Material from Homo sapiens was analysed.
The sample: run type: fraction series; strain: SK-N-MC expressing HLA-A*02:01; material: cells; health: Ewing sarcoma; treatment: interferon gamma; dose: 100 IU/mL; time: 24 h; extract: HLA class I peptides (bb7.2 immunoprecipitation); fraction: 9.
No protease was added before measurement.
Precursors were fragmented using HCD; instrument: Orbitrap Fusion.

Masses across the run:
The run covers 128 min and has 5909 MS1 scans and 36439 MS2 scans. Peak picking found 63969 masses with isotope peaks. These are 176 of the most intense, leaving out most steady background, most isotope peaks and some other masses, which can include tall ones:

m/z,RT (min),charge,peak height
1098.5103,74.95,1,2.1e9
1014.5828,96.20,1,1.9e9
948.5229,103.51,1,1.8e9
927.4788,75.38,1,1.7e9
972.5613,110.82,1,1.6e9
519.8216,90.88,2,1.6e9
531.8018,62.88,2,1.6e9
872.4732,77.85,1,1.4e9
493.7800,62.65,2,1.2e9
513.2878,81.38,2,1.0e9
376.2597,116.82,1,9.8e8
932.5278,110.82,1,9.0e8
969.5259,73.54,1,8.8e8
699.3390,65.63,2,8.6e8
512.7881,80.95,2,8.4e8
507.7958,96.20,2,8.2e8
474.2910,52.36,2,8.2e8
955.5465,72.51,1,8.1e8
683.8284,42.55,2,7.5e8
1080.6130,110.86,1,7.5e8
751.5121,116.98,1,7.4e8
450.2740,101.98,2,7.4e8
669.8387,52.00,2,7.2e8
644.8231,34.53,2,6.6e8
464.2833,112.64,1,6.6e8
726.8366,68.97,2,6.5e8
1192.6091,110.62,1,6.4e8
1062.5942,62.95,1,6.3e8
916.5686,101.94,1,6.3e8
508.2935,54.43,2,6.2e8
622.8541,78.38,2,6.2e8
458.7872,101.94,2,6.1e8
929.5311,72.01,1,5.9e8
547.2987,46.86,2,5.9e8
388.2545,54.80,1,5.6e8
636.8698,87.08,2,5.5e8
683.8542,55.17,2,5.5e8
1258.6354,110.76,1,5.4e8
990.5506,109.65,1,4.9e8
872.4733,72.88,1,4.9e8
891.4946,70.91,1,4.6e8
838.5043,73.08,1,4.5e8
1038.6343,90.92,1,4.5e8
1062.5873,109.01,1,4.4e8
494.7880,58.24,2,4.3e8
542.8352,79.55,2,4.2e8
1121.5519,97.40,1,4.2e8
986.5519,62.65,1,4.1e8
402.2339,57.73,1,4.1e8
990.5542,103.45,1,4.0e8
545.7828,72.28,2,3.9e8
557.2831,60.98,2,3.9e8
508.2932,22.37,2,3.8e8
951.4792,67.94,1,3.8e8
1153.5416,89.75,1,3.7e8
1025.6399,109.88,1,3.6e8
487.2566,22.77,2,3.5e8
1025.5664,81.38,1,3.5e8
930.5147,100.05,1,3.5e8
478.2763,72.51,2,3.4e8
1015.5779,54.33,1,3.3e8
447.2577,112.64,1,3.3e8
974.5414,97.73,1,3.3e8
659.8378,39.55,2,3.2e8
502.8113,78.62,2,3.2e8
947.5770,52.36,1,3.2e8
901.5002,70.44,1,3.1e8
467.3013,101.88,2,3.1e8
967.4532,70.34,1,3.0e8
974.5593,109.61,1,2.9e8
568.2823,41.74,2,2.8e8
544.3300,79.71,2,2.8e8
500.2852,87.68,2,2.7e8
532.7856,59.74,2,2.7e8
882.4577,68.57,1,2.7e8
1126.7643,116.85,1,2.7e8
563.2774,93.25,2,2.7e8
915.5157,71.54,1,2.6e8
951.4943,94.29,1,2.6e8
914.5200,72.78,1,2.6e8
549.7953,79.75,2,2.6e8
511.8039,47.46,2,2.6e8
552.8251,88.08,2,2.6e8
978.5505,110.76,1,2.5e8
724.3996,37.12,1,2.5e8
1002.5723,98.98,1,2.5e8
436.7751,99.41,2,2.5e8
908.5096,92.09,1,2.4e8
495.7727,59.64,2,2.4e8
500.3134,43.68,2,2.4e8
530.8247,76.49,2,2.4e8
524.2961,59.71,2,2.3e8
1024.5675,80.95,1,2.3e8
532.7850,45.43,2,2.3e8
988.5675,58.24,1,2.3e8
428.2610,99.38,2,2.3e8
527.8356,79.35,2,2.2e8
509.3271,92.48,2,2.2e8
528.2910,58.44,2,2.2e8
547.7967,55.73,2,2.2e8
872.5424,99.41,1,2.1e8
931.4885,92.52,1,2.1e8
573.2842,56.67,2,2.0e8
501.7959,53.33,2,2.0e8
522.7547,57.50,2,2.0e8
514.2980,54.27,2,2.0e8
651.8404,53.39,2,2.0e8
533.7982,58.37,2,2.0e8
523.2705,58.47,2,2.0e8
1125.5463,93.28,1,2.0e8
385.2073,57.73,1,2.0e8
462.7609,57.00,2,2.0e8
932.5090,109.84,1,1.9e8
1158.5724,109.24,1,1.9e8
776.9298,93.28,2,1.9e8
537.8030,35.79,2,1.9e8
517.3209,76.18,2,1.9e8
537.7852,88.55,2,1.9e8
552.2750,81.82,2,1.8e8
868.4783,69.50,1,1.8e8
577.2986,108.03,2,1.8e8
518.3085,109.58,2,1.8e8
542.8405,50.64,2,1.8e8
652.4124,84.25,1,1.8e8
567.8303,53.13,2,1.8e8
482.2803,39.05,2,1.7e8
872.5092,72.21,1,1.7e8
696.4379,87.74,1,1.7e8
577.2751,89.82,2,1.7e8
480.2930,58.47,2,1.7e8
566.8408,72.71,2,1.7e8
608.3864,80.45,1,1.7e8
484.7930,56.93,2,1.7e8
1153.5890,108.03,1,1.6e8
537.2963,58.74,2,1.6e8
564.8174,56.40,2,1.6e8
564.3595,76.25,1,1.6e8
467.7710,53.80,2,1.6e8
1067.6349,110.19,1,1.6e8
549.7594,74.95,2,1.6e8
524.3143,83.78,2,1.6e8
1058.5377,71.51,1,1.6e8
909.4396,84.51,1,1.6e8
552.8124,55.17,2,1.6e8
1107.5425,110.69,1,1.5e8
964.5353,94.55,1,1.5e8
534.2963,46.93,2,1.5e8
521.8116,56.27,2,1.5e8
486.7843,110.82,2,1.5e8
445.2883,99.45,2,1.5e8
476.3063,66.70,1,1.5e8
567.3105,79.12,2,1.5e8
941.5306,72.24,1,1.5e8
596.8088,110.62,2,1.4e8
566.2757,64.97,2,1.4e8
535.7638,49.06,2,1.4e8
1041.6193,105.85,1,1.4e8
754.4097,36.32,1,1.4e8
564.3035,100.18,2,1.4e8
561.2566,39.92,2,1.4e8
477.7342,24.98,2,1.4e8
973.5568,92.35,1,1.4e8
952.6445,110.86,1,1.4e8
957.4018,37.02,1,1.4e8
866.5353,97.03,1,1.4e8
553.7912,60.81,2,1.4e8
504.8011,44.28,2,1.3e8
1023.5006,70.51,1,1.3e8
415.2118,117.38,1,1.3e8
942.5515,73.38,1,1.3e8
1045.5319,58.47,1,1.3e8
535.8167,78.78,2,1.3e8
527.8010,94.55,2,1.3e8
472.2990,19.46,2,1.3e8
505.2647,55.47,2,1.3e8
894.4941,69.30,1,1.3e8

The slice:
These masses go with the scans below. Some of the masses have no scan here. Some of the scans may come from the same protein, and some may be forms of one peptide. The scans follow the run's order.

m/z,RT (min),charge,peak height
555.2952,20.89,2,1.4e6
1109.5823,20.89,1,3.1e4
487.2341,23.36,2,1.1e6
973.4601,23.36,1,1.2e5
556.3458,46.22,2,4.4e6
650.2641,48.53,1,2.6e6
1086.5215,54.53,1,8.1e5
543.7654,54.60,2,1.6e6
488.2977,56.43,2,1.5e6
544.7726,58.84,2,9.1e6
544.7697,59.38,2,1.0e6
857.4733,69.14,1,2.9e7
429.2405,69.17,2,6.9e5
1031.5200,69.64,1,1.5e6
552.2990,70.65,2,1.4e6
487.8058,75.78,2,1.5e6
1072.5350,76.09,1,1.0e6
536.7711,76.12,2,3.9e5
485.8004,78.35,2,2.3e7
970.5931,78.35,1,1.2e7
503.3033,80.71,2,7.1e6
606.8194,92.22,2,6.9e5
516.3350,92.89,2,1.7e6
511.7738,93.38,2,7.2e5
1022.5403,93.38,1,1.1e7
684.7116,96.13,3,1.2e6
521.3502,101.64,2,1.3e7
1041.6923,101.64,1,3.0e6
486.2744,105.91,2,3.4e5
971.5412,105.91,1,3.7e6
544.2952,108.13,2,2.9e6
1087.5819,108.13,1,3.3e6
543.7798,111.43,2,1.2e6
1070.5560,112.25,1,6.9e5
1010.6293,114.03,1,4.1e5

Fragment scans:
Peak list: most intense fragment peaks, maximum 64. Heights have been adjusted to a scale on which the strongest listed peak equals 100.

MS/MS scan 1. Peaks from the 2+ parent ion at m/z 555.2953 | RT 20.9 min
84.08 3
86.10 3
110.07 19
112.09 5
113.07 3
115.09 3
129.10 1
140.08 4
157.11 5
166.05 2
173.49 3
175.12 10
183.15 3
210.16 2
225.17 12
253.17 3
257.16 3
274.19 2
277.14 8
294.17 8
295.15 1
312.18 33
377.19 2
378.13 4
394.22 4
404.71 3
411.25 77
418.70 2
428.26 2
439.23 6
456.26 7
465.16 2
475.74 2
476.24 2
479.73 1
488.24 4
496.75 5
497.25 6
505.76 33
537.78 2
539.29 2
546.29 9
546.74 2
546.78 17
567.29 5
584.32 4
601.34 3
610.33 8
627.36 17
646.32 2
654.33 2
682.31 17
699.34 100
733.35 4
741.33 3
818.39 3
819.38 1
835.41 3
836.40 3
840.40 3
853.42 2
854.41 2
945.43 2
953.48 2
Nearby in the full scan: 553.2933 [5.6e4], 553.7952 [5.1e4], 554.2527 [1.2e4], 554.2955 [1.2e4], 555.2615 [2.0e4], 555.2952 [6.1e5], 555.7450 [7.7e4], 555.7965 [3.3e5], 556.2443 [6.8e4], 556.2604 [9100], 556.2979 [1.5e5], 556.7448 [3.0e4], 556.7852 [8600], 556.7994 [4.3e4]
Fragment annotation: 274.19 y2 +RV, 411.25 y3 +H, 654.33 y5 +QD, 840.40 y7 +GE, 953.48 y8 +I, 456.26 b4, 584.32 b5 +Q, 699.34 b6 +D, 836.40 b7 +H, 418.70 b7²⁺, 496.75 b8²⁺ +R, 257.16 y2-NH3, 394.22 y3-NH3, 253.17 b2-NH3, 439.23 b4-NH3, 567.29 b5-NH3, 682.31 b6-NH3, 818.39 b7-H2O, 819.38 b7-NH3, 488.24 b8-NH3²⁺, 428.26 a4, 546.29 parent-H2O²⁺, 546.78 parent-NH3²⁺, 294.17 int(HR), 86.10 imm(L/I), 110.07 imm(H), 112.09 imm(R-NH3)
First choice: RIGEQDHRV
ID confidence: firm, 99%
From: BCL2/adenovirus E1B 19 kDa protein-interacting protein 2 (BNIP2, Q12982)

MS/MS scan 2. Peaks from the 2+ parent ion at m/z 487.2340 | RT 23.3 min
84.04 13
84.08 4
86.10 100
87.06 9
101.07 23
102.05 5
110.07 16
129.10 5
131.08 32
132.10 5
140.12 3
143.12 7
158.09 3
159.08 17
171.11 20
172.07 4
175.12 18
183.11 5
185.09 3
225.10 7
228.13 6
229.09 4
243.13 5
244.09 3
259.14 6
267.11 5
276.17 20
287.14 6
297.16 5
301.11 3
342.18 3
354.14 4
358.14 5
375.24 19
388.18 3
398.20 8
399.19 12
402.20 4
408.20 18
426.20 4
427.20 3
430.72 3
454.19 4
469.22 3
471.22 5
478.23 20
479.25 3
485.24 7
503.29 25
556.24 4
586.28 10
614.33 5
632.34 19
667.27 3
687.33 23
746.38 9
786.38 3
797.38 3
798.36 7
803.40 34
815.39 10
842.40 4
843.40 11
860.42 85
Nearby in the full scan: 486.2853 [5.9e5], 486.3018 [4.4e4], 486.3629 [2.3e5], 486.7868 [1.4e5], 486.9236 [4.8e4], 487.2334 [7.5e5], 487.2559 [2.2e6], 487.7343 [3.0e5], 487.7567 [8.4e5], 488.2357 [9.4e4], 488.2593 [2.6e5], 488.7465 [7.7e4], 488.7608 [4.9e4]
Fragment annotation: 132.10 y1 +L, 398.20 y3 +HE, 485.24 y4 +S, 586.28 y5 +T, 687.33 y6 +T, 815.39 y7 +Q, 408.20 y7²⁺, 159.08 b2 +SA, 287.14 b3 +Q, 388.18 b4 +T, 243.13 y2-H2O, 797.38 y7-H2O, 798.36 y7-NH3, 399.19 y7-H2O²⁺, 471.22 b5-H2O, 131.08 a2, 259.14 a3, 478.23 parent-H2O²⁺, 225.10 int(SH), 267.11 int(HE), 354.14 int(SHE), 427.20 int(TTSH), 84.04 imm(E-H2O), 86.10 imm(L/I), 101.07 imm(Q), 102.05 imm(E), 110.07 imm(H)
First choice: SAQTTSHEL
ID confidence: firm, 99%
From: Poly(rC)-binding protein 2 (PCBP2, Q15366)

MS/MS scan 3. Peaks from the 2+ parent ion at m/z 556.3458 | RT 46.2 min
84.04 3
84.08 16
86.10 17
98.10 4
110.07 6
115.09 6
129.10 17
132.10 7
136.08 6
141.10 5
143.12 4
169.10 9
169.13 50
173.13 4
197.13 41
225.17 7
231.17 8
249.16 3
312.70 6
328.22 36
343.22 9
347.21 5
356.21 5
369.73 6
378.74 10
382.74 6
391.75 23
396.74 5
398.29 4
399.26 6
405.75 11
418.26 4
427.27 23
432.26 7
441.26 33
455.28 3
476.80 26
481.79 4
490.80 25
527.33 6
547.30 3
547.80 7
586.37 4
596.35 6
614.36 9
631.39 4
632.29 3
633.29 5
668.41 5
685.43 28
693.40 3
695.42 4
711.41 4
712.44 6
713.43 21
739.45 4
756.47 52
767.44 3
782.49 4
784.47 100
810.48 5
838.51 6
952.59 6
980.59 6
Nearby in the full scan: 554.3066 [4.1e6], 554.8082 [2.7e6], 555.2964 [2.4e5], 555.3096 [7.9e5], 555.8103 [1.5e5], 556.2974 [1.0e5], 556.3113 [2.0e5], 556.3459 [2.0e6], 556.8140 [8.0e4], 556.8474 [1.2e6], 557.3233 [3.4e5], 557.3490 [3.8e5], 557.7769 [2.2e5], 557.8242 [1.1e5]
Fragment annotation: 132.10 y1 +L, 231.17 y2 +V, 328.22 y3 +P, 399.26 y4 +A, 398.29 b3 +RLK, 527.33 b4 +E, 614.36 b5 +S, 713.43 b6 +V, 784.47 b7 +A, 441.26 b8²⁺ +P, 980.59 b9 +V, 490.80 b9²⁺, 596.35 b5-H2O, 695.42 b6-H2O, 767.44 b7-NH3, 432.26 b8-H2O²⁺, 481.79 b9-H2O²⁺, 586.37 a5, 685.43 a6, 756.47 a7, 952.59 a9, 84.04 imm(E-H2O), 84.08 imm(K-NH3), 86.10 imm(L/I)
First choice: RLKESVAPVL
ID confidence: firm, 99%
From: Chaperone Ric-8A (RIC8A, Q9NPQ8)

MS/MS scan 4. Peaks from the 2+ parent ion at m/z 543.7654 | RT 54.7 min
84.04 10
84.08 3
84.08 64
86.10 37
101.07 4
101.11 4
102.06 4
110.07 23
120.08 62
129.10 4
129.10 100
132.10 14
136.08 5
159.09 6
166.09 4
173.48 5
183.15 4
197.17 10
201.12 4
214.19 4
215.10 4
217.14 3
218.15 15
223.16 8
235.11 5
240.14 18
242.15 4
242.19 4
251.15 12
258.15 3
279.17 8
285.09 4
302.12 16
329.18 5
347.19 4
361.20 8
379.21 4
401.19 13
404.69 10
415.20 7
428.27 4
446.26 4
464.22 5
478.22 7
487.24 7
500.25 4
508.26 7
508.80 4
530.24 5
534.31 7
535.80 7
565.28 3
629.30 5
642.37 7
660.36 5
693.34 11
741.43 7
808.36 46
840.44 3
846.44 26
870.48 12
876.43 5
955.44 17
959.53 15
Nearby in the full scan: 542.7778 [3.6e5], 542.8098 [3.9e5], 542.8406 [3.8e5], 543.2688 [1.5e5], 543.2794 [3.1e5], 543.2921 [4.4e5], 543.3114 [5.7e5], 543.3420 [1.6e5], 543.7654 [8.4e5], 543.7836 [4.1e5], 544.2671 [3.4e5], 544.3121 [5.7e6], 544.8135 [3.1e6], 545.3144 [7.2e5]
Fragment annotation: 132.10 y1 +L, 279.17 y2 +F, 251.15 b2 +HL, 379.21 b3 +Q, 508.26 b4 +E, 565.28 b5 +G, 693.34 b6 +Q, 808.36 b7 +D, 404.69 b7²⁺, 955.44 b8 +F, 478.22 b8²⁺, 361.20 b3-H2O, 223.16 a2, 84.04 imm(E-H2O), 86.10 imm(L/I), 101.07 imm(Q), 102.06 imm(E), 110.07 imm(H), 120.08 imm(F)
First choice: HLQEGQDFL
ID confidence: firm, 99%
From: Queuosine-tRNA galactosyltransferase (B3GNTL1, Q67FW5)

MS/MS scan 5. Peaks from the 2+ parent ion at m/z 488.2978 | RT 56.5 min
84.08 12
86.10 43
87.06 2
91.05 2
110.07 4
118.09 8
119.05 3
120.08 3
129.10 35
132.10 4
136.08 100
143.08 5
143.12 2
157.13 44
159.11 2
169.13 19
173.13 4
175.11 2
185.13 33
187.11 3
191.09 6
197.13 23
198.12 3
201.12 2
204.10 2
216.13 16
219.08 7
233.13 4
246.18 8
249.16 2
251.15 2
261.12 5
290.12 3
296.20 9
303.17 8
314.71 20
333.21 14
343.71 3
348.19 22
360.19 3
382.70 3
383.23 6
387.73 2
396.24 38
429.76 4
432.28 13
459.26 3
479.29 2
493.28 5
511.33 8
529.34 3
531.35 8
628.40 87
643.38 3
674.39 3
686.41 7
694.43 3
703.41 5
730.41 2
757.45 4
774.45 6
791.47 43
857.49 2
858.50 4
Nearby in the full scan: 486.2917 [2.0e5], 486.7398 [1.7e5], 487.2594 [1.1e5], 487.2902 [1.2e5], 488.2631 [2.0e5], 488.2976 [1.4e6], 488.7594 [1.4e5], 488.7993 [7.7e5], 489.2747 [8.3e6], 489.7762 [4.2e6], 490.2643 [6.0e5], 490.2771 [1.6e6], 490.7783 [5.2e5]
Fragment annotation: 118.09 y1 +V, 246.18 y2 +K, 333.21 y3 +S, 432.28 y4 +V, 529.34 y5 +P, 628.40 y6 +V, 314.71 y6²⁺, 201.12 b2 +VT, 348.19 b3 +F, 643.38 b6 +VPV, 730.41 b7 +S, 429.76 b8²⁺ +K, 511.33 y5-H2O, 173.13 a2, 479.29 parent-H2O²⁺, 296.20 int(VPV), 383.23 int(VPVS), 84.08 imm(K-NH3), 120.08 imm(F)
First choice: VTFVPVSKV
ID confidence: firm, 99%
From: Selenocysteine lyase (SCLY, Q96I15)

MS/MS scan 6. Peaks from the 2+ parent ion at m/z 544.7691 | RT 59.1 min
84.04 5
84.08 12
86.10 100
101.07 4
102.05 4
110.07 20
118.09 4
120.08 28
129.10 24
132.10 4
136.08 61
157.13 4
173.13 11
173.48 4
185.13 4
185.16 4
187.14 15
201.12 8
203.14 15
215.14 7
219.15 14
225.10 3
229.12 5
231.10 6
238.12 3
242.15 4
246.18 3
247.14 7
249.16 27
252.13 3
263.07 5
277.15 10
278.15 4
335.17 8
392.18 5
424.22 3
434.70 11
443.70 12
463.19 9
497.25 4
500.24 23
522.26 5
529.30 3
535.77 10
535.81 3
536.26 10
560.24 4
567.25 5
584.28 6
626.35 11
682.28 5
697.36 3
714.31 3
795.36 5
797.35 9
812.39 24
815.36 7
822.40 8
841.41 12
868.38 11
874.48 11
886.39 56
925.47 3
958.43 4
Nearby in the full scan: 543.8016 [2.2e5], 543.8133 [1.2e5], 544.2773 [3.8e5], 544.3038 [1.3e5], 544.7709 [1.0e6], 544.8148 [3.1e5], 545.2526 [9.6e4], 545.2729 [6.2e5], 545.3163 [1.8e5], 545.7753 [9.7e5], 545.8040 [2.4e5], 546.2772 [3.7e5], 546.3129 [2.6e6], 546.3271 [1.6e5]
Fragment annotation: 203.14 y2 +LA, 529.30 y6, 626.35 y7 +P, 201.12 b2 +SL, 463.19 b4 +M(+15.99)D, 560.24 b5 +P, 714.31 b7 +PG, 815.36 b8 +T, 886.39 b9 +A, 185.13 y2-H2O, 797.35 b8-H2O, 822.40 b9-CH4SO, 868.38 b9-H2O, 173.13 a2, 535.77 parent-H2O²⁺, 252.13 int(PPG), 424.22 int(PPGTA), 86.10 imm(L/I), 536.26 parent-H2O²⁺ 13C
First choice: SLM(+15.99)DPPGTALA
ID confidence: firm, 99%
From: Mediator of RNA polymerase II transcription subunit 24 (MED24, O75448)
Further peaks fit a co-eluting peptide: YLDLSHNNL [z=2] - 132.10 y1, 277.15 b2, 392.18 b3, 497.25 y4, 584.28 y5, 697.36 y6, 812.39 y7, 925.47 y8

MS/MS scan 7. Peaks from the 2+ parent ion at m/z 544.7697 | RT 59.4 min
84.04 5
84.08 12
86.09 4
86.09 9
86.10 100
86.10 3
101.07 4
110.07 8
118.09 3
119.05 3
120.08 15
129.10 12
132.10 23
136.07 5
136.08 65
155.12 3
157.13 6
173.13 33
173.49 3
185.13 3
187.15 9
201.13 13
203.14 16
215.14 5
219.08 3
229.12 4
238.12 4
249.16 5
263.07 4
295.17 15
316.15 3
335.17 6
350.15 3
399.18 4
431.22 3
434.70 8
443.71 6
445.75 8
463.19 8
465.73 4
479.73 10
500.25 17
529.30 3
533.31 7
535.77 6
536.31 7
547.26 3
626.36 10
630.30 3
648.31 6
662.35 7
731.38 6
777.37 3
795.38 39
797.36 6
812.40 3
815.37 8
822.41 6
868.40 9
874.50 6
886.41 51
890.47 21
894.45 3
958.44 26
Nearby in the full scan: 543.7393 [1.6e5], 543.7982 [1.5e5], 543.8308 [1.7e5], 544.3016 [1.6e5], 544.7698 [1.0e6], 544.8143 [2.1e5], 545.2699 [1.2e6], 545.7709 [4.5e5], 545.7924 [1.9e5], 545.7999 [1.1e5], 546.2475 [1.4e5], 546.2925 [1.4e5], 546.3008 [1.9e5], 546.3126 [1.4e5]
Same precursor as scan 6 and at about the same time. The peaks in common include scan 6's b2, b4, b8, b9, y2, y6 and y7.
Fragment annotation: 203.14 y2 +LA, 529.30 y6, 626.36 y7 +P, 201.13 b2 +SL, 463.19 b4 +M(+15.99)D, 815.37 b8, 886.41 b9 +A, 185.13 y2-H2O, 797.36 b8-H2O, 822.41 b9-CH4SO, 868.40 b9-H2O, 173.13 a2, 535.77 parent-H2O²⁺, 86.10 imm(L/I)
First choice: SLM(+15.99)DPPGTALA
ID confidence: firm, 99%
From: Mediator of RNA polymerase II transcription subunit 24 (MED24, O75448)

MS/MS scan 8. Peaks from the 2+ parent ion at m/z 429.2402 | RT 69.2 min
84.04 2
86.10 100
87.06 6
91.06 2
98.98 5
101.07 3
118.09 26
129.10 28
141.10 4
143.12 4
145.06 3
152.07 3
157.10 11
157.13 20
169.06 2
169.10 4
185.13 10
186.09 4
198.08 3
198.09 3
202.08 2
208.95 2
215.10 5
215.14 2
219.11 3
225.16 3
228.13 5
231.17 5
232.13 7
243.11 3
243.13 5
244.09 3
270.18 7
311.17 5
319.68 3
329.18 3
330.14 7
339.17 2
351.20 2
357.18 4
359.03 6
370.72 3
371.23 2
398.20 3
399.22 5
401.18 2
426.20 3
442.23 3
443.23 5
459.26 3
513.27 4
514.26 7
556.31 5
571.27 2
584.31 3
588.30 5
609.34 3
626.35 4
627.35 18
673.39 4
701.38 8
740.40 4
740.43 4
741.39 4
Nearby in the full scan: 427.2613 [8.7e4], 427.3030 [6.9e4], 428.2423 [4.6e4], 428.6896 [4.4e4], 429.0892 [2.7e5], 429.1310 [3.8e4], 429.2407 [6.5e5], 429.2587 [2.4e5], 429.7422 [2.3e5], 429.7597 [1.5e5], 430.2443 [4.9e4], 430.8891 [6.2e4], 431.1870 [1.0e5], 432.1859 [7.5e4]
Fragment annotation: 118.09 y1 +V, 232.13 y2 +N, 459.26 y5 +GGL, 588.30 y6 +E, 701.38 y7 +I, 157.10 b2 +GV, 270.18 b3 +I, 399.22 b4 +E, 513.27 b6 +GG, 626.35 b7 +L, 740.40 b8 +N, 215.10 y2-NH3, 442.23 y5-NH3, 571.27 y6-NH3, 129.10 a2, 371.23 a4, 215.14 int(IE-CO), 228.13 int(LN), 243.13 int(IE), 244.09 int(EGG), 357.18 int(IEGG), 84.04 imm(E-H2O), 86.10 imm(L/I), 87.06 imm(N)
First choice: GVIEGGLNV
ID confidence: firm, 99%
From: Poly(rC)-binding protein 2 (PCBP2, Q15366)

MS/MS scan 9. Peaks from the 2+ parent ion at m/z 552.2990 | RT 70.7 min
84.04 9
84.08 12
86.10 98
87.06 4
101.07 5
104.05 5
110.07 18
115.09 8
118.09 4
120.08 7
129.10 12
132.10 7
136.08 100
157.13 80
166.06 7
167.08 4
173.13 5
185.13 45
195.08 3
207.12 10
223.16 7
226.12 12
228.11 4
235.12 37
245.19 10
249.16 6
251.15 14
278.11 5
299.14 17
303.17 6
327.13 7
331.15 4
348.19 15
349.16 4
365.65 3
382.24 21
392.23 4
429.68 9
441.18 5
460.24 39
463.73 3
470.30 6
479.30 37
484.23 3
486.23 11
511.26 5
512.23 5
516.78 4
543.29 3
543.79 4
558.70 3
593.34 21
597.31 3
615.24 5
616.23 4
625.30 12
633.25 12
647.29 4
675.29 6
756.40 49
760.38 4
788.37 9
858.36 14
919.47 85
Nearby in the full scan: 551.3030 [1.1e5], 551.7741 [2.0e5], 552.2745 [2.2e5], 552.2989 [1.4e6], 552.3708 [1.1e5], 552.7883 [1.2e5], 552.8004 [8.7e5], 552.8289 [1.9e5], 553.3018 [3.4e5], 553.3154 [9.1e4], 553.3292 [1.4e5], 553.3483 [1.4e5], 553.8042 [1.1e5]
Fragment annotation: 132.10 y1 +L, 245.19 y2 +L, 382.24 y3 +H, 479.30 y4 +P, 593.34 y5 +N, 756.40 y6 +Y, 919.47 y7 +Y, 460.24 y7²⁺, 516.78 y8²⁺ +L, 185.13 b2 +AL, 348.19 b3 +Y, 511.26 b4 +Y, 625.30 b5 +N, 157.13 a2, 543.29 parent-H2O²⁺, 543.79 parent-NH3²⁺, 207.12 int(PH-CO), 223.16 int(HL-CO), 235.12 int(PH), 251.15 int(HL), 278.11 int(YN), 299.14 int(YY-CO), 327.13 int(YY), 349.16 int(NPH), 441.18 int(YYN), 512.23 int(YNPH), 86.10 imm(L/I), 87.06 imm(N), 110.07 imm(H), 136.08 imm(Y)
First choice: ALYYNPHLL
ID confidence: firm, 99%
From: Importin-7 (IPO7, O95373)

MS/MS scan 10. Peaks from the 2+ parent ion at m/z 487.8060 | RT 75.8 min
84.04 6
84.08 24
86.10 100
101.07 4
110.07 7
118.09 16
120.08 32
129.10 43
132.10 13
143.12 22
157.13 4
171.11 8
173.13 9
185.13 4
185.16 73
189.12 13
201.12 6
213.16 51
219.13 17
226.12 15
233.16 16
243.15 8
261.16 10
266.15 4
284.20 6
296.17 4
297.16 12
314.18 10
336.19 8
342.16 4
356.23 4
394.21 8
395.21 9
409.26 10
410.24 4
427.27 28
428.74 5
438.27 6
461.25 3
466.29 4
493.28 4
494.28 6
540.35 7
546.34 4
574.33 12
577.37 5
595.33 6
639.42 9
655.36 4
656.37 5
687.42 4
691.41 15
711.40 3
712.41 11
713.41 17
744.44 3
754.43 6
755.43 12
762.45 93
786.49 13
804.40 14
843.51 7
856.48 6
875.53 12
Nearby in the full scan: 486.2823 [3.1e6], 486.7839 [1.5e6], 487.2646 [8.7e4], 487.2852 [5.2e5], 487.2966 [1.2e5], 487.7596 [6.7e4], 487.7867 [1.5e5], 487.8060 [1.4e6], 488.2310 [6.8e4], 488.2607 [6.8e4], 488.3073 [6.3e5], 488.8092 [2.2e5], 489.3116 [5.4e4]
Fragment annotation: 132.10 y1 +I, 189.12 y2 +G, 336.19 y3 +F, 577.37 y5 +KI, 691.41 y6 +N, 762.45 y7 +A, 875.53 y8 +L, 438.27 y8²⁺, 213.16 b2 +VL, 284.20 b3 +A, 639.42 b6 +NKI, 786.49 b7 +F, 843.51 b8 +G, 171.11 y2-H2O, 185.16 a2, 157.13 int(LA-CO), 185.13 int(LA), 233.16 int(IF-CO), 243.15 int(NK), 261.16 int(IF), 314.18 int(ANK), 356.23 int(NKI), 427.27 int(LANK), 84.08 imm(K-NH3), 86.10 imm(L/I), 120.08 imm(F)
First choice: VLANKIFGI
ID confidence: firm, 99%
From: Protein FAM13B (FAM13B, Q9NYF5)

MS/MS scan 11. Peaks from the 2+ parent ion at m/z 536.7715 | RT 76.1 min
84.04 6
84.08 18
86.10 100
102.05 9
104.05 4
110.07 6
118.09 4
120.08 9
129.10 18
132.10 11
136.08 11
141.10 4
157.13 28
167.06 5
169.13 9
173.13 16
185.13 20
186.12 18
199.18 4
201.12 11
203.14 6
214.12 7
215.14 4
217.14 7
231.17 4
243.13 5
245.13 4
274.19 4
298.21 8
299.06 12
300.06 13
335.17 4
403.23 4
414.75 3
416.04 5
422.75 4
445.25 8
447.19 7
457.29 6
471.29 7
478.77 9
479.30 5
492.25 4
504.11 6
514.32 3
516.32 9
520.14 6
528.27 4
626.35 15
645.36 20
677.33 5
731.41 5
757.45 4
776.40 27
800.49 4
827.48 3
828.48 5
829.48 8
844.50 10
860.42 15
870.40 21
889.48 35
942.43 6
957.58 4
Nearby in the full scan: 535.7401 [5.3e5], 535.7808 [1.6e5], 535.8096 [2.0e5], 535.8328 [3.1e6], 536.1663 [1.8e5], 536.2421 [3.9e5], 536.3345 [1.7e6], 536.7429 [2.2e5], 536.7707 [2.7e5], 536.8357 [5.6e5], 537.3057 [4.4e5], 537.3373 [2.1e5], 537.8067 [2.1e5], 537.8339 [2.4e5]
Against scan 6, this peptide measures about 16.00 Da lighter. Shared peaks include that scan's b2, y2 and y7. Moved by the same mass: that scan's b4 to 447.19, b9 to 870.40.
Fragment annotation: 203.14 y2 +LA, 626.35 y7, 201.12 b2 +SL, 447.19 b4 +MD, 870.40 b9, 185.13 y2-H2O, 173.13 a2, 86.10 imm(L/I), 104.05 imm(M)
First choice: SLMDPPGTALA
ID confidence: good, 90%
From: Mediator of RNA polymerase II transcription subunit 24 (MED24, O75448)

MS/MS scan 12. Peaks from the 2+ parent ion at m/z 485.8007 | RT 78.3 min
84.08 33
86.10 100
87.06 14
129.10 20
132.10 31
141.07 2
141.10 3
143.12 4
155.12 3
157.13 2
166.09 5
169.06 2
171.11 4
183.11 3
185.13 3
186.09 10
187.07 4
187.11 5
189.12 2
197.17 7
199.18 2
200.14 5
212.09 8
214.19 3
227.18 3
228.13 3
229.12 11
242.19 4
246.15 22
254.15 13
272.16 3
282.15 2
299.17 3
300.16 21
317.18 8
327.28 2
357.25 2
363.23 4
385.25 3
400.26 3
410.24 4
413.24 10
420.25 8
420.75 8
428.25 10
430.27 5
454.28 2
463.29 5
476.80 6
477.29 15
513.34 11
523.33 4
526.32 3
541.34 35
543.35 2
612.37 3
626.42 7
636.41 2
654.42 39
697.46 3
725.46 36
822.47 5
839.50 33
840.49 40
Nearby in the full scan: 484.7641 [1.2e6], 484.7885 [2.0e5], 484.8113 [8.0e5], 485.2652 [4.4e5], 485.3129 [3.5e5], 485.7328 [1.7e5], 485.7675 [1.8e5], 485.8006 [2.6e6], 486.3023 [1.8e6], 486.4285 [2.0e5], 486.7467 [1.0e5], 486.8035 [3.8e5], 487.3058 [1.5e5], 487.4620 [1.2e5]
Fragment annotation: 132.10 y1 +L, 246.15 y2 +N, 317.18 y3 +A, 430.27 y4 +L, 543.35 y5 +I, 242.19 b2 +KL, 428.25 b4 +GE, 541.34 b5 +I, 654.42 b6 +L, 725.46 b7 +A, 363.23 b7²⁺, 839.50 b8 +N, 420.25 b8²⁺, 228.13 y2-H2O, 229.12 y2-NH3, 299.17 y3-H2O, 300.16 y3-NH3, 413.24 y4-NH3, 526.32 y5-NH3, 410.24 b4-H2O, 523.33 b5-H2O, 636.41 b6-H2O, 822.47 b8-NH3, 214.19 a2, 400.26 a4, 513.34 a5, 626.42 a6, 697.46 a7, 476.80 parent-H2O²⁺, 477.29 parent-NH3²⁺, 143.12 int(LG-CO), 157.13 int(LA-CO), 169.06 int(GE-H2O), 171.11 int(LG), 185.13 int(LA), 186.09 int(AN), 187.07 int(GE), 199.18 int(IL-CO), 227.18 int(IL), 84.08 imm(K-NH3), 86.10 imm(L/I), 87.06 imm(N)
First choice: KLGEILANL
ID confidence: firm, 99%
From: Mediator of RNA polymerase II transcription subunit 24 (MED24, O75448)

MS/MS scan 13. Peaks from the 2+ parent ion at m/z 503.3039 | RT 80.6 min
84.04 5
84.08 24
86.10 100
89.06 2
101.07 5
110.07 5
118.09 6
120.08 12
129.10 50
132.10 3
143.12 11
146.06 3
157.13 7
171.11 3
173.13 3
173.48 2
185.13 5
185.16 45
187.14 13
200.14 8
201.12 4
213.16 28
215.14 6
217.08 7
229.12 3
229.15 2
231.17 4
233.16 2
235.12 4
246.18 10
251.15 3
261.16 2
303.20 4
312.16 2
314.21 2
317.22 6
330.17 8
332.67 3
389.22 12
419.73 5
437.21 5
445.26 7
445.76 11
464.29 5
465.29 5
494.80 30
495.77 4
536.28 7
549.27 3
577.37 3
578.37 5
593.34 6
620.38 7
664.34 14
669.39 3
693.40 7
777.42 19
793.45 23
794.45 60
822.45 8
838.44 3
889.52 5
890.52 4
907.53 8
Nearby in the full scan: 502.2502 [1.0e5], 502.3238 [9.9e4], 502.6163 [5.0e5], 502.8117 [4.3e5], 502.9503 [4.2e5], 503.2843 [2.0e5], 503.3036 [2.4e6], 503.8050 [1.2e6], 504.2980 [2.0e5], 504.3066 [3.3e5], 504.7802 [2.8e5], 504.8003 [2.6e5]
Fragment annotation: 118.09 y1 +V, 246.18 y2 +K, 317.22 y3 +A, 464.29 y4 +F, 577.37 y5 +I, 793.45 y7 +TD, 213.16 b2 +VL, 314.21 b3 +T, 229.15 y2-NH3, 185.16 a2, 312.16 int(LTD-H2O), 330.17 int(LTD), 84.08 imm(K-NH3), 86.10 imm(L/I), 120.08 imm(F)
First choice: VLTDIFAKV
ID confidence: firm, 99%
From: Mediator of RNA polymerase II transcription subunit 24 (MED24, O75448)
Further peaks fit a co-eluting peptide: HLDAVQLLV [z=2] - 231.17 y2, 251.15 b2, 437.21 b4, 536.28 b5, 664.34 b6, 777.42 b7, 890.52 b8

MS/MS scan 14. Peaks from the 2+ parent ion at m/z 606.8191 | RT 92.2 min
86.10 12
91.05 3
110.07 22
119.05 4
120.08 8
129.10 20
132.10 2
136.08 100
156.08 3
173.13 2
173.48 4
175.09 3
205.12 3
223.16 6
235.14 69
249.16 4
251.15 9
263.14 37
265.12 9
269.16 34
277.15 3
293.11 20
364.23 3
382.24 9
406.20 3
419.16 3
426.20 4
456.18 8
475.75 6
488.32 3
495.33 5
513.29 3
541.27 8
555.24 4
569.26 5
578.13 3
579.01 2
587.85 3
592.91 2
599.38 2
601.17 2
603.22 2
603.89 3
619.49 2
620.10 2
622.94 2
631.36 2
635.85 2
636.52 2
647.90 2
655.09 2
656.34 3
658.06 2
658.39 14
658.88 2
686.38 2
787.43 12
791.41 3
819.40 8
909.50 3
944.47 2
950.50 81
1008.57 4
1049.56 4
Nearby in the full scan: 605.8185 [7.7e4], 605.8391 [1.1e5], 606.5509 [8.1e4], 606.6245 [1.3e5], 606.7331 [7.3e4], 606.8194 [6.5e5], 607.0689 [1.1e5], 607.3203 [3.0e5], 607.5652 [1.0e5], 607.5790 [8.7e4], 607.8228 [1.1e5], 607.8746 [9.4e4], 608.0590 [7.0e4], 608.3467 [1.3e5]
Fragment annotation: 132.10 y1 +I, 269.16 y2 +H, 382.24 y3 +L, 495.33 y4 +L, 658.39 y5 +Y, 787.43 y6 +E, 950.50 y7 +Y, 475.75 y7²⁺, 1049.56 y8 +V, 263.14 b2 +YV, 426.20 b3 +Y, 555.24 b4 +E, 944.47 b7 +YLL, 541.27 b8²⁺ +H, 251.15 y2-H2O, 364.23 y3-H2O, 235.14 a2, 249.16 int(YL-CO), 265.12 int(YE-CO), 277.15 int(YL), 293.11 int(YE), 406.20 int(EYL), 456.18 int(YEY), 569.26 int(YEYL), 86.10 imm(L/I), 110.07 imm(H), 136.08 imm(Y)
First choice: YVYEYLLHI
ID confidence: firm, 99%
From: Single-stranded DNA-binding protein 4 (SSBP4, Q9BWG4)

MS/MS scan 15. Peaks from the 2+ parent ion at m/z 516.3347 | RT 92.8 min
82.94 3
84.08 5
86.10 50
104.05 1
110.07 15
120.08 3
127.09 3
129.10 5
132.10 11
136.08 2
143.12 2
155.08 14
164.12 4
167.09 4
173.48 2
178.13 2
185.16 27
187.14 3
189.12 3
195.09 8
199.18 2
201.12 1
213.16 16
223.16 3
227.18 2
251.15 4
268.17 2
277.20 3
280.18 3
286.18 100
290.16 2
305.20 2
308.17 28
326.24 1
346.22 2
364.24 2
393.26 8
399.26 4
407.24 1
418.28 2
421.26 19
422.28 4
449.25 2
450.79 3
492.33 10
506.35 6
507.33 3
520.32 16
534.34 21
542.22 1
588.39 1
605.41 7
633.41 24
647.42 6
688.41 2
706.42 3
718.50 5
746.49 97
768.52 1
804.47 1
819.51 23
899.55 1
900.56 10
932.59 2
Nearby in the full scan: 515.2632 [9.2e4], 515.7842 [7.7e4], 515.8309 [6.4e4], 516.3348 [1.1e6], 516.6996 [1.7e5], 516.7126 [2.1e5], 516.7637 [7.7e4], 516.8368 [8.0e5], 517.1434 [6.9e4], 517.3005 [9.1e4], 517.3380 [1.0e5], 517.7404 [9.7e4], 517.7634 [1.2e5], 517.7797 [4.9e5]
Fragment annotation: 132.10 y1 +L, 189.12 y2 +G, 286.18 y3 +P, 399.26 y4 +L, 706.42 y7 +GHI, 819.51 y8 +L, 932.59 y9 +L, 213.16 b2 +VL, 326.24 b3 +L, 520.32 b5 +GH, 633.41 b6 +I, 746.49 b7 +L, 422.28 b8²⁺ +P, 900.56 b9 +G, 450.79 b9²⁺, 268.17 y3-H2O, 185.16 a2, 492.33 a5, 605.41 a6, 718.50 a7, 507.33 parent-H2O²⁺, 127.09 int(PG-CO), 155.08 int(PG), 167.09 int(GH-CO), 195.09 int(GH), 199.18 int(LL-CO), 223.16 int(HI-CO), 227.18 int(LL), 251.15 int(HI), 308.17 int(LGH), 364.24 int(HIL), 421.26 int(LLGH), 86.10 imm(L/I), 110.07 imm(H)
First choice: VLLGHILPGL
ID confidence: good, 95%
From: Mediator of RNA polymerase II transcription subunit 24 (MED24, O75448)

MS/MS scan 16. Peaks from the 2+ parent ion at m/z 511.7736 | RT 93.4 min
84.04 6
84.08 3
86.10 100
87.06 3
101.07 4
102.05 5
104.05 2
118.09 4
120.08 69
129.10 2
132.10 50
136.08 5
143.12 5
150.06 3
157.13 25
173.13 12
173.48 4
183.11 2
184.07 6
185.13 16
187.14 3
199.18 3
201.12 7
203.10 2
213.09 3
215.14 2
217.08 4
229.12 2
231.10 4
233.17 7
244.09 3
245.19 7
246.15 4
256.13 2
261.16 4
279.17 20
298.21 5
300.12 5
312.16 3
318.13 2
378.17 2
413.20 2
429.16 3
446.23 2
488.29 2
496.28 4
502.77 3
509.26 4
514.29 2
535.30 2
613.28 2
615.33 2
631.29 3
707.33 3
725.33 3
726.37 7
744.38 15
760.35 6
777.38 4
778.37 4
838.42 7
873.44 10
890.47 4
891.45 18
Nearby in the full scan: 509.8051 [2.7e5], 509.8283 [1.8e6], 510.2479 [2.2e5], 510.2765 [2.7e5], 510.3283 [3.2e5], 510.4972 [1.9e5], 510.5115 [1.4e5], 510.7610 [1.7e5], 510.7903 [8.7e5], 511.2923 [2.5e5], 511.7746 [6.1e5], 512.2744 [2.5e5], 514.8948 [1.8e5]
Fragment annotation: 132.10 y1 +L, 279.17 y2 +F, 509.26 y4 +TE, 725.33 y6 +SE, 838.42 y7 +L, 185.13 b2 +AI, 298.21 b3 +L, 514.29 b5 +SE, 615.33 b6 +T, 744.38 b7 +E, 891.45 b8 +F, 261.16 y2-H2O, 707.33 y6-H2O, 496.28 b5-H2O, 726.37 b7-H2O, 873.44 b8-H2O, 157.13 a2, 502.77 parent-H2O²⁺, 173.13 int(LS-CO), 183.11 int(LS-H2O), 201.12 int(LS), 203.10 int(ET-CO), 213.09 int(ET-H2O), 217.08 int(SE), 231.10 int(ET), 300.12 int(SET-H2O), 318.13 int(SET), 378.17 int(TEF), 84.04 imm(E-H2O), 86.10 imm(L/I), 102.05 imm(E), 120.08 imm(F)
First choice: AILSETEFL
ID confidence: firm, 99%
From: Phospholipase A-2-activating protein (PLAA, Q9Y263)

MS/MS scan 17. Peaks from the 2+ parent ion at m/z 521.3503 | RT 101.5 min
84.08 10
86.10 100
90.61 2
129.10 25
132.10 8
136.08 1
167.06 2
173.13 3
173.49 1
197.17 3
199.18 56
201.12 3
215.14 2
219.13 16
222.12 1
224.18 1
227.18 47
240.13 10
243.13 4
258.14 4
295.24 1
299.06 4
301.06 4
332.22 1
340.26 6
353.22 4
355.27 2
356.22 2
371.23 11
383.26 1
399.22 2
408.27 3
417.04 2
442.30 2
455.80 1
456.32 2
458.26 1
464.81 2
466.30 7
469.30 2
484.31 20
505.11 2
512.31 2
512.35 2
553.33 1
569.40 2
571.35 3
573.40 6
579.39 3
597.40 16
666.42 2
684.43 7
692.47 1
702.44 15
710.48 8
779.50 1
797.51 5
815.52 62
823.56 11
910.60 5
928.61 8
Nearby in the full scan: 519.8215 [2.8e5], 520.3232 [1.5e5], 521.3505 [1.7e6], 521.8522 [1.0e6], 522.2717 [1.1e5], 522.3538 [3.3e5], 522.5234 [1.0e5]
Fragment annotation: 132.10 y1 +L, 219.13 y2 +S, 332.22 y3 +L, 573.40 y5 +KI, 702.44 y6 +E, 815.52 y7 +L, 408.27 y7²⁺, 928.61 y8 +L, 464.81 y8²⁺, 227.18 b2 +IL, 340.26 b3 +L, 469.30 b4 +E, 597.40 b5 +K, 710.48 b6 +I, 823.56 b7 +L, 910.60 b8 +S, 455.80 b8²⁺, 201.12 y2-H2O, 684.43 y6-H2O, 797.51 y7-H2O, 579.39 b5-H2O, 692.47 b6-H2O, 199.18 a2, 569.40 a5, 512.35 parent-H2O²⁺, 215.14 int(LE-CO), 240.13 int(EK-H2O), 243.13 int(LE), 258.14 int(EK), 353.22 int(LEK-H2O), 355.27 int(KIL), 356.22 int(LLE), 371.23 int(LEK), 442.30 int(KILS), 484.31 int(LLEK), 84.08 imm(K-NH3), 86.10 imm(L/I)
First choice: ILLEKILSL
ID confidence: firm, 99%
From: Phospholipase A-2-activating protein (PLAA, Q9Y263)

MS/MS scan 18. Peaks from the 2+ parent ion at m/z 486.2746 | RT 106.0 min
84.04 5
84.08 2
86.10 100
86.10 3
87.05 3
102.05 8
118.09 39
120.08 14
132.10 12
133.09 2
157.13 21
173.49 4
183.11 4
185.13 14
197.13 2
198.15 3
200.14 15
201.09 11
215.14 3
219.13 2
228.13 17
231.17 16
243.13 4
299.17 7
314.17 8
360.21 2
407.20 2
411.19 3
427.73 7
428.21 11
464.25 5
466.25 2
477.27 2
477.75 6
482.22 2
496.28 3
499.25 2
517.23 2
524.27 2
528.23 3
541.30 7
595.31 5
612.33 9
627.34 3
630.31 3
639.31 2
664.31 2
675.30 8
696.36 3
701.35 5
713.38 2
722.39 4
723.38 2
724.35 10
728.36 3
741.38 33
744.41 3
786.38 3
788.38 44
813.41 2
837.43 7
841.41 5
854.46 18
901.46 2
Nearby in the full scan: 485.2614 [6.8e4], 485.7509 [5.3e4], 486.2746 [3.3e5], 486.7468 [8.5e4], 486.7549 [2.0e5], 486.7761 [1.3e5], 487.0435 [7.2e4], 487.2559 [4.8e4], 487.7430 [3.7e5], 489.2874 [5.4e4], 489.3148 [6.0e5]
Fragment annotation: 118.09 y1 +V, 231.17 y2 +L, 360.21 y3 +E, 744.41 y7, 228.13 b2 +NL, 299.17 b3 +A, 428.21 b4 +E, 541.30 b5 +L, 612.33 b6 +A, 741.38 b7 +E, 854.46 b8 +L, 411.19 b4-NH3, 524.27 b5-NH3, 595.31 b6-NH3, 724.35 b7-NH3, 837.43 b8-NH3, 87.05 a1, 200.14 a2, 713.38 a7, 477.27 parent-H2O²⁺, 157.13 int(LA-CO), 185.13 int(LA), 201.09 int(AE), 215.14 int(EL-CO), 243.13 int(EL), 314.17 int(LAE), 84.04 imm(E-H2O), 86.10 imm(L/I), 102.05 imm(E)
First choice: NLAELAELV
ID confidence: firm, 99%
From: BCL2/adenovirus E1B 19 kDa protein-interacting protein 2 (BNIP2, Q12982)

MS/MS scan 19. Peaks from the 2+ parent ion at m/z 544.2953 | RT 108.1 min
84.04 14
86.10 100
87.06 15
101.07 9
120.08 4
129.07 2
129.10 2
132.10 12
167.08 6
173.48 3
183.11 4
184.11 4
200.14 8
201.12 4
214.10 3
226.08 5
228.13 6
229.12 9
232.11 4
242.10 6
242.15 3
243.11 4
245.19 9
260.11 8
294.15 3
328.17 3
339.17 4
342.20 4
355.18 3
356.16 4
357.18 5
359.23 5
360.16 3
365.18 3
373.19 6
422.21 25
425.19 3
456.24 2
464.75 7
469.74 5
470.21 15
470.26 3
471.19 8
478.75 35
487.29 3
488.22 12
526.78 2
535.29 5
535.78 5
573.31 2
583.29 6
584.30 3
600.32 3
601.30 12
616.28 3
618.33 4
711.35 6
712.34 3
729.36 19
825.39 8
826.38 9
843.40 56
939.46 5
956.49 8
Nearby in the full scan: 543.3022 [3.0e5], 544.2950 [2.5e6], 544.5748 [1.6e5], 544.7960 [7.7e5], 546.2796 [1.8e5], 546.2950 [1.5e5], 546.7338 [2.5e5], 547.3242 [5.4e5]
Fragment annotation: 132.10 y1 +L, 245.19 y2 +L, 359.23 y3 +N, 487.29 y4 +Q, 260.11 b2 +QM, 373.19 b3 +I, 488.22 b4 +D, 601.30 b5 +L, 729.36 b6 +Q, 843.40 b7 +N, 956.49 b8 +L, 342.20 y3-NH3, 470.26 y4-NH3, 242.10 b2-H2O, 355.18 b3-H2O, 356.16 b3-NH3, 470.21 b4-H2O, 471.19 b4-NH3, 583.29 b5-H2O, 711.35 b6-H2O, 825.39 b7-H2O, 826.38 b7-NH3, 939.46 b8-NH3, 101.07 a1, 232.11 a2, 573.31 a5, 535.29 parent-H2O²⁺, 535.78 parent-NH3²⁺, 200.14 int(NL-CO), 201.12 int(ID-CO), 228.13 int(NL), 229.12 int(ID), 242.15 int(LQ), 243.11 int(QN), 357.18 int(DLQ), 360.16 int(MID), 84.04 imm(Q-NH3), 86.10 imm(L/I), 87.06 imm(N)
First choice: QMIDLQNLL
ID confidence: firm, 99%
From: U3 small nucleolar RNA-associated protein 14 homolog A (UTP14A, Q9BVJ6)

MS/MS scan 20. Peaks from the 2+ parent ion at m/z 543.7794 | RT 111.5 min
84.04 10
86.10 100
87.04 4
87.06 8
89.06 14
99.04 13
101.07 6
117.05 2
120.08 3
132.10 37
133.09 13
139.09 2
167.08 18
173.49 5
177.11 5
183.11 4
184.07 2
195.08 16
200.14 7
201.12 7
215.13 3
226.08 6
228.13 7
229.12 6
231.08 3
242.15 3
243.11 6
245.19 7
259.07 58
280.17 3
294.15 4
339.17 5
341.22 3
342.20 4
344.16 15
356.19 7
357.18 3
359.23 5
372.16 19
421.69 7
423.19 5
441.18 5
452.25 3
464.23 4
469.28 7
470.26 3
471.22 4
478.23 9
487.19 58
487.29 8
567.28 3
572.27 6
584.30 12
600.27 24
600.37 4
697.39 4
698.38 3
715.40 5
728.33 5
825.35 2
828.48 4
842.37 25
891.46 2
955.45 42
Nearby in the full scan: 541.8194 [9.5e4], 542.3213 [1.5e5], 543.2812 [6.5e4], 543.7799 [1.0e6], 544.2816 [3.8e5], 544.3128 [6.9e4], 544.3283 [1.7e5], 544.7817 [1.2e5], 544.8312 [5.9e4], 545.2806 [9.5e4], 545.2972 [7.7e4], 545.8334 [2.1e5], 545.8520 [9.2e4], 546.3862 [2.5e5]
Relative to scan 19, this peptide measures about 1.03 Da lighter. The peaks in common include that scan's y1, y2, y3 and y4. Shifted by that mass: that scan's b2 to 259.07, b3 to 372.16, b4 to 487.19, b5 to 600.27, b6 to 728.33.
Fragment annotation: 132.10 y1 +L, 245.19 y2 +L, 359.23 y3 +N, 487.29 y4 +Q, 600.37 y5 +L, 715.40 y6 +D, 828.48 y7 +I, 259.07 b2 +(-17.03)-QM(+15.99), 372.16 b3 +I, 487.19 b4 +D, 600.27 b5 +L, 728.33 b6 +Q, 842.37 b7 +N, 955.45 b8 +L, 341.22 y3-H2O, 342.20 y3-NH3, 469.28 y4-H2O, 470.26 y4-NH3, 697.39 y6-H2O, 698.38 y6-NH3, 195.08 b2-CH4SO, 423.19 b4-CH4SO, 825.35 b7-NH3, 891.46 b8-CH4SO, 84.04 a1, 231.08 a2, 344.16 a3, 572.27 a5, 200.14 int(NL-CO), 201.12 int(ID-CO), 228.13 int(NL), 229.12 int(ID), 242.15 int(LQ), 243.11 int(QN), 356.19 int(LQN), 357.18 int(DLQ), 471.22 int(DLQN), 86.10 imm(L/I), 87.06 imm(N), 101.07 imm(Q)
First choice: (-17.03)-QM(+15.99)IDLQNLL
ID confidence: firm, 99%
From: U3 small nucleolar RNA-associated protein 14 homolog A (UTP14A, Q9BVJ6)

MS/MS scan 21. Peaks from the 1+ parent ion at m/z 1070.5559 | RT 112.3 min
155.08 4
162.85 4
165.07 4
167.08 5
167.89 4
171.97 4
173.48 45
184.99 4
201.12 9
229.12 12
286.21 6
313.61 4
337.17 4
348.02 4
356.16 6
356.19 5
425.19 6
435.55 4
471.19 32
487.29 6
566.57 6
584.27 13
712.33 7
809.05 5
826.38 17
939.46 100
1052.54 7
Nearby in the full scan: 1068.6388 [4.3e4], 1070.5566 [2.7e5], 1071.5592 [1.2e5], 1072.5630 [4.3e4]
Compared with scan 20, this peptide measures about 16.00 Da lighter. The peaks in common include that scan's y4. Moved by the same mass: that scan's b3 to 356.16, b4 to 471.19, b5 to 584.27, b6 to 712.33, b7 to 826.38.
Fragment annotation: 487.29 y4, 356.16 b3 +(-17.03)-QMI, 471.19 b4 +D, 584.27 b5 +L, 712.33 b6 +Q, 826.38 b7 +N, 939.46 b8 +L, 1052.54 parent-H2O, 201.12 int(ID-CO), 229.12 int(ID), 356.19 int(LQN)
First choice: (-17.03)-QMIDLQNLL
ID confidence: firm, 99%
From: U3 small nucleolar RNA-associated protein 14 homolog A (UTP14A, Q9BVJ6)

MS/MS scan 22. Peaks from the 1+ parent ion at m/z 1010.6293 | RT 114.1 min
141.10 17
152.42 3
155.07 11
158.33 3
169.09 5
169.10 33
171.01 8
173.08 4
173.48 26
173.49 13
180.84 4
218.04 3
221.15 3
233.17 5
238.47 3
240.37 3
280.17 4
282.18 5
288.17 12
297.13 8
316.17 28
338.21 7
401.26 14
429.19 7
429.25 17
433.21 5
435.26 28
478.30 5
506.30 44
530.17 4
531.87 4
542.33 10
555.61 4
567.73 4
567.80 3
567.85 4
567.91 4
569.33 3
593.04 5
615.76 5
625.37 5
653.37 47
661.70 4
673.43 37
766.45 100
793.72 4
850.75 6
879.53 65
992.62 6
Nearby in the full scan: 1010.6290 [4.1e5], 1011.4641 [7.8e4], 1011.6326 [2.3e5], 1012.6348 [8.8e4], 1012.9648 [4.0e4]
Fragment annotation: 673.43 y6, 338.21 b3 +(-17.03)-QIL, 435.26 b4 +P, 506.30 b5 +A, 653.37 b6 +F, 766.45 b7 +I, 879.53 b8 +L, 478.30 a5, 625.37 a6, 992.62 parent-H2O, 141.10 int(PA-CO), 169.10 int(PA), 282.18 int(LPA), 316.17 int(PAF), 429.25 int(LPAF), 542.33 int(PAFIL)
First choice: (-17.03)-QILPAFILL
ID confidence: good, 95%
From: Importin-7 (IPO7, O95373)

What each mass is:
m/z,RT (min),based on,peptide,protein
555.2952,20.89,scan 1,RIGEQDHRV,BNIP2
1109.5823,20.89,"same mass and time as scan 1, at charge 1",RIGEQDHRV,BNIP2
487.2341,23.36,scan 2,SAQTTSHEL,PCBP2
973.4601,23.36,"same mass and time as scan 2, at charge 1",SAQTTSHEL,PCBP2
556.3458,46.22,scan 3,RLKESVAPVL,RIC8A
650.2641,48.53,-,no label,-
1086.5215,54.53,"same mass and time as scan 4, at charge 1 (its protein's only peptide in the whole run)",HLQEGQDFL,B3GNTL1 (rests on one peptide)
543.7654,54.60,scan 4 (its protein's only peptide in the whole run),HLQEGQDFL,B3GNTL1 (rests on one peptide)
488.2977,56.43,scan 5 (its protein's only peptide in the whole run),VTFVPVSKV,SCLY (rests on one peptide)
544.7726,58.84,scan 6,SLM(+15.99)DPPGTALA,MED24
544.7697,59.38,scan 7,SLM(+15.99)DPPGTALA,MED24
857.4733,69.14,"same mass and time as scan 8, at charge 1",GVIEGGLNV,PCBP2
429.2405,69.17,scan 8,GVIEGGLNV,PCBP2
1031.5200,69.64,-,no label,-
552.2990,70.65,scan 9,ALYYNPHLL,IPO7
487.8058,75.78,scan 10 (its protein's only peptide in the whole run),VLANKIFGI,FAM13B (rests on one peptide)
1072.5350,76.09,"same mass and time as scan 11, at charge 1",SLMDPPGTALA,MED24
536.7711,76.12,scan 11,SLMDPPGTALA,MED24
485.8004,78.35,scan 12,KLGEILANL,MED24
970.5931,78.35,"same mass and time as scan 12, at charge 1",KLGEILANL,MED24
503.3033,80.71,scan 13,VLTDIFAKV,MED24
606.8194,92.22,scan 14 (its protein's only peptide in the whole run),YVYEYLLHI,SSBP4 (rests on one peptide)
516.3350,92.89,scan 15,VLLGHILPGL,MED24
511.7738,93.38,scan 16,AILSETEFL,PLAA
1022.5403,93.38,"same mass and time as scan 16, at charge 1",AILSETEFL,PLAA
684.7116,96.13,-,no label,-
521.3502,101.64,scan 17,ILLEKILSL,PLAA
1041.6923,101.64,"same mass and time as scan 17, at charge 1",ILLEKILSL,PLAA
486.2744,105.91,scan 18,NLAELAELV,BNIP2
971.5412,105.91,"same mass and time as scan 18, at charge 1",NLAELAELV,BNIP2
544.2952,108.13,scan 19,QMIDLQNLL,UTP14A
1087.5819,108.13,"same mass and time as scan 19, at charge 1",QMIDLQNLL,UTP14A
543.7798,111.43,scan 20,(-17.03)-QM(+15.99)IDLQNLL,UTP14A
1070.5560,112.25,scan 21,(-17.03)-QMIDLQNLL,UTP14A
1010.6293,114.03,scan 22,(-17.03)-QILPAFILL,IPO7

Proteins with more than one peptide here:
- Scans 1 and 18: 2 peptides of BCL2/adenovirus E1B 19 kDa protein-interacting protein 2 (BNIP2, Q12982). These scans cover residues 134-142 and 277-285 of its 314 residues.
- Scans 2 and 8: 2 peptides of Poly(rC)-binding protein 2 (PCBP2, Q15366). These scans cover residues 4-12 and 284-292 of its 365 residues.
- Scans 6, 7, 11, 12, 13 and 15: 4 peptides of Mediator of RNA polymerase II transcription subunit 24 (MED24, O75448). These scans cover residues 198-206, 710-718, 782-791 and 800-810 of its 989 residues.
- Scans 9 and 22: 2 peptides of Importin-7 (IPO7, O95373). These scans cover residues 789-797 and 860-868 of its 1038 residues.
- Scans 16 and 17: 2 peptides of Phospholipase A-2-activating protein (PLAA, Q9Y263). These scans cover residues 198-206 and 574-582 of its 795 residues.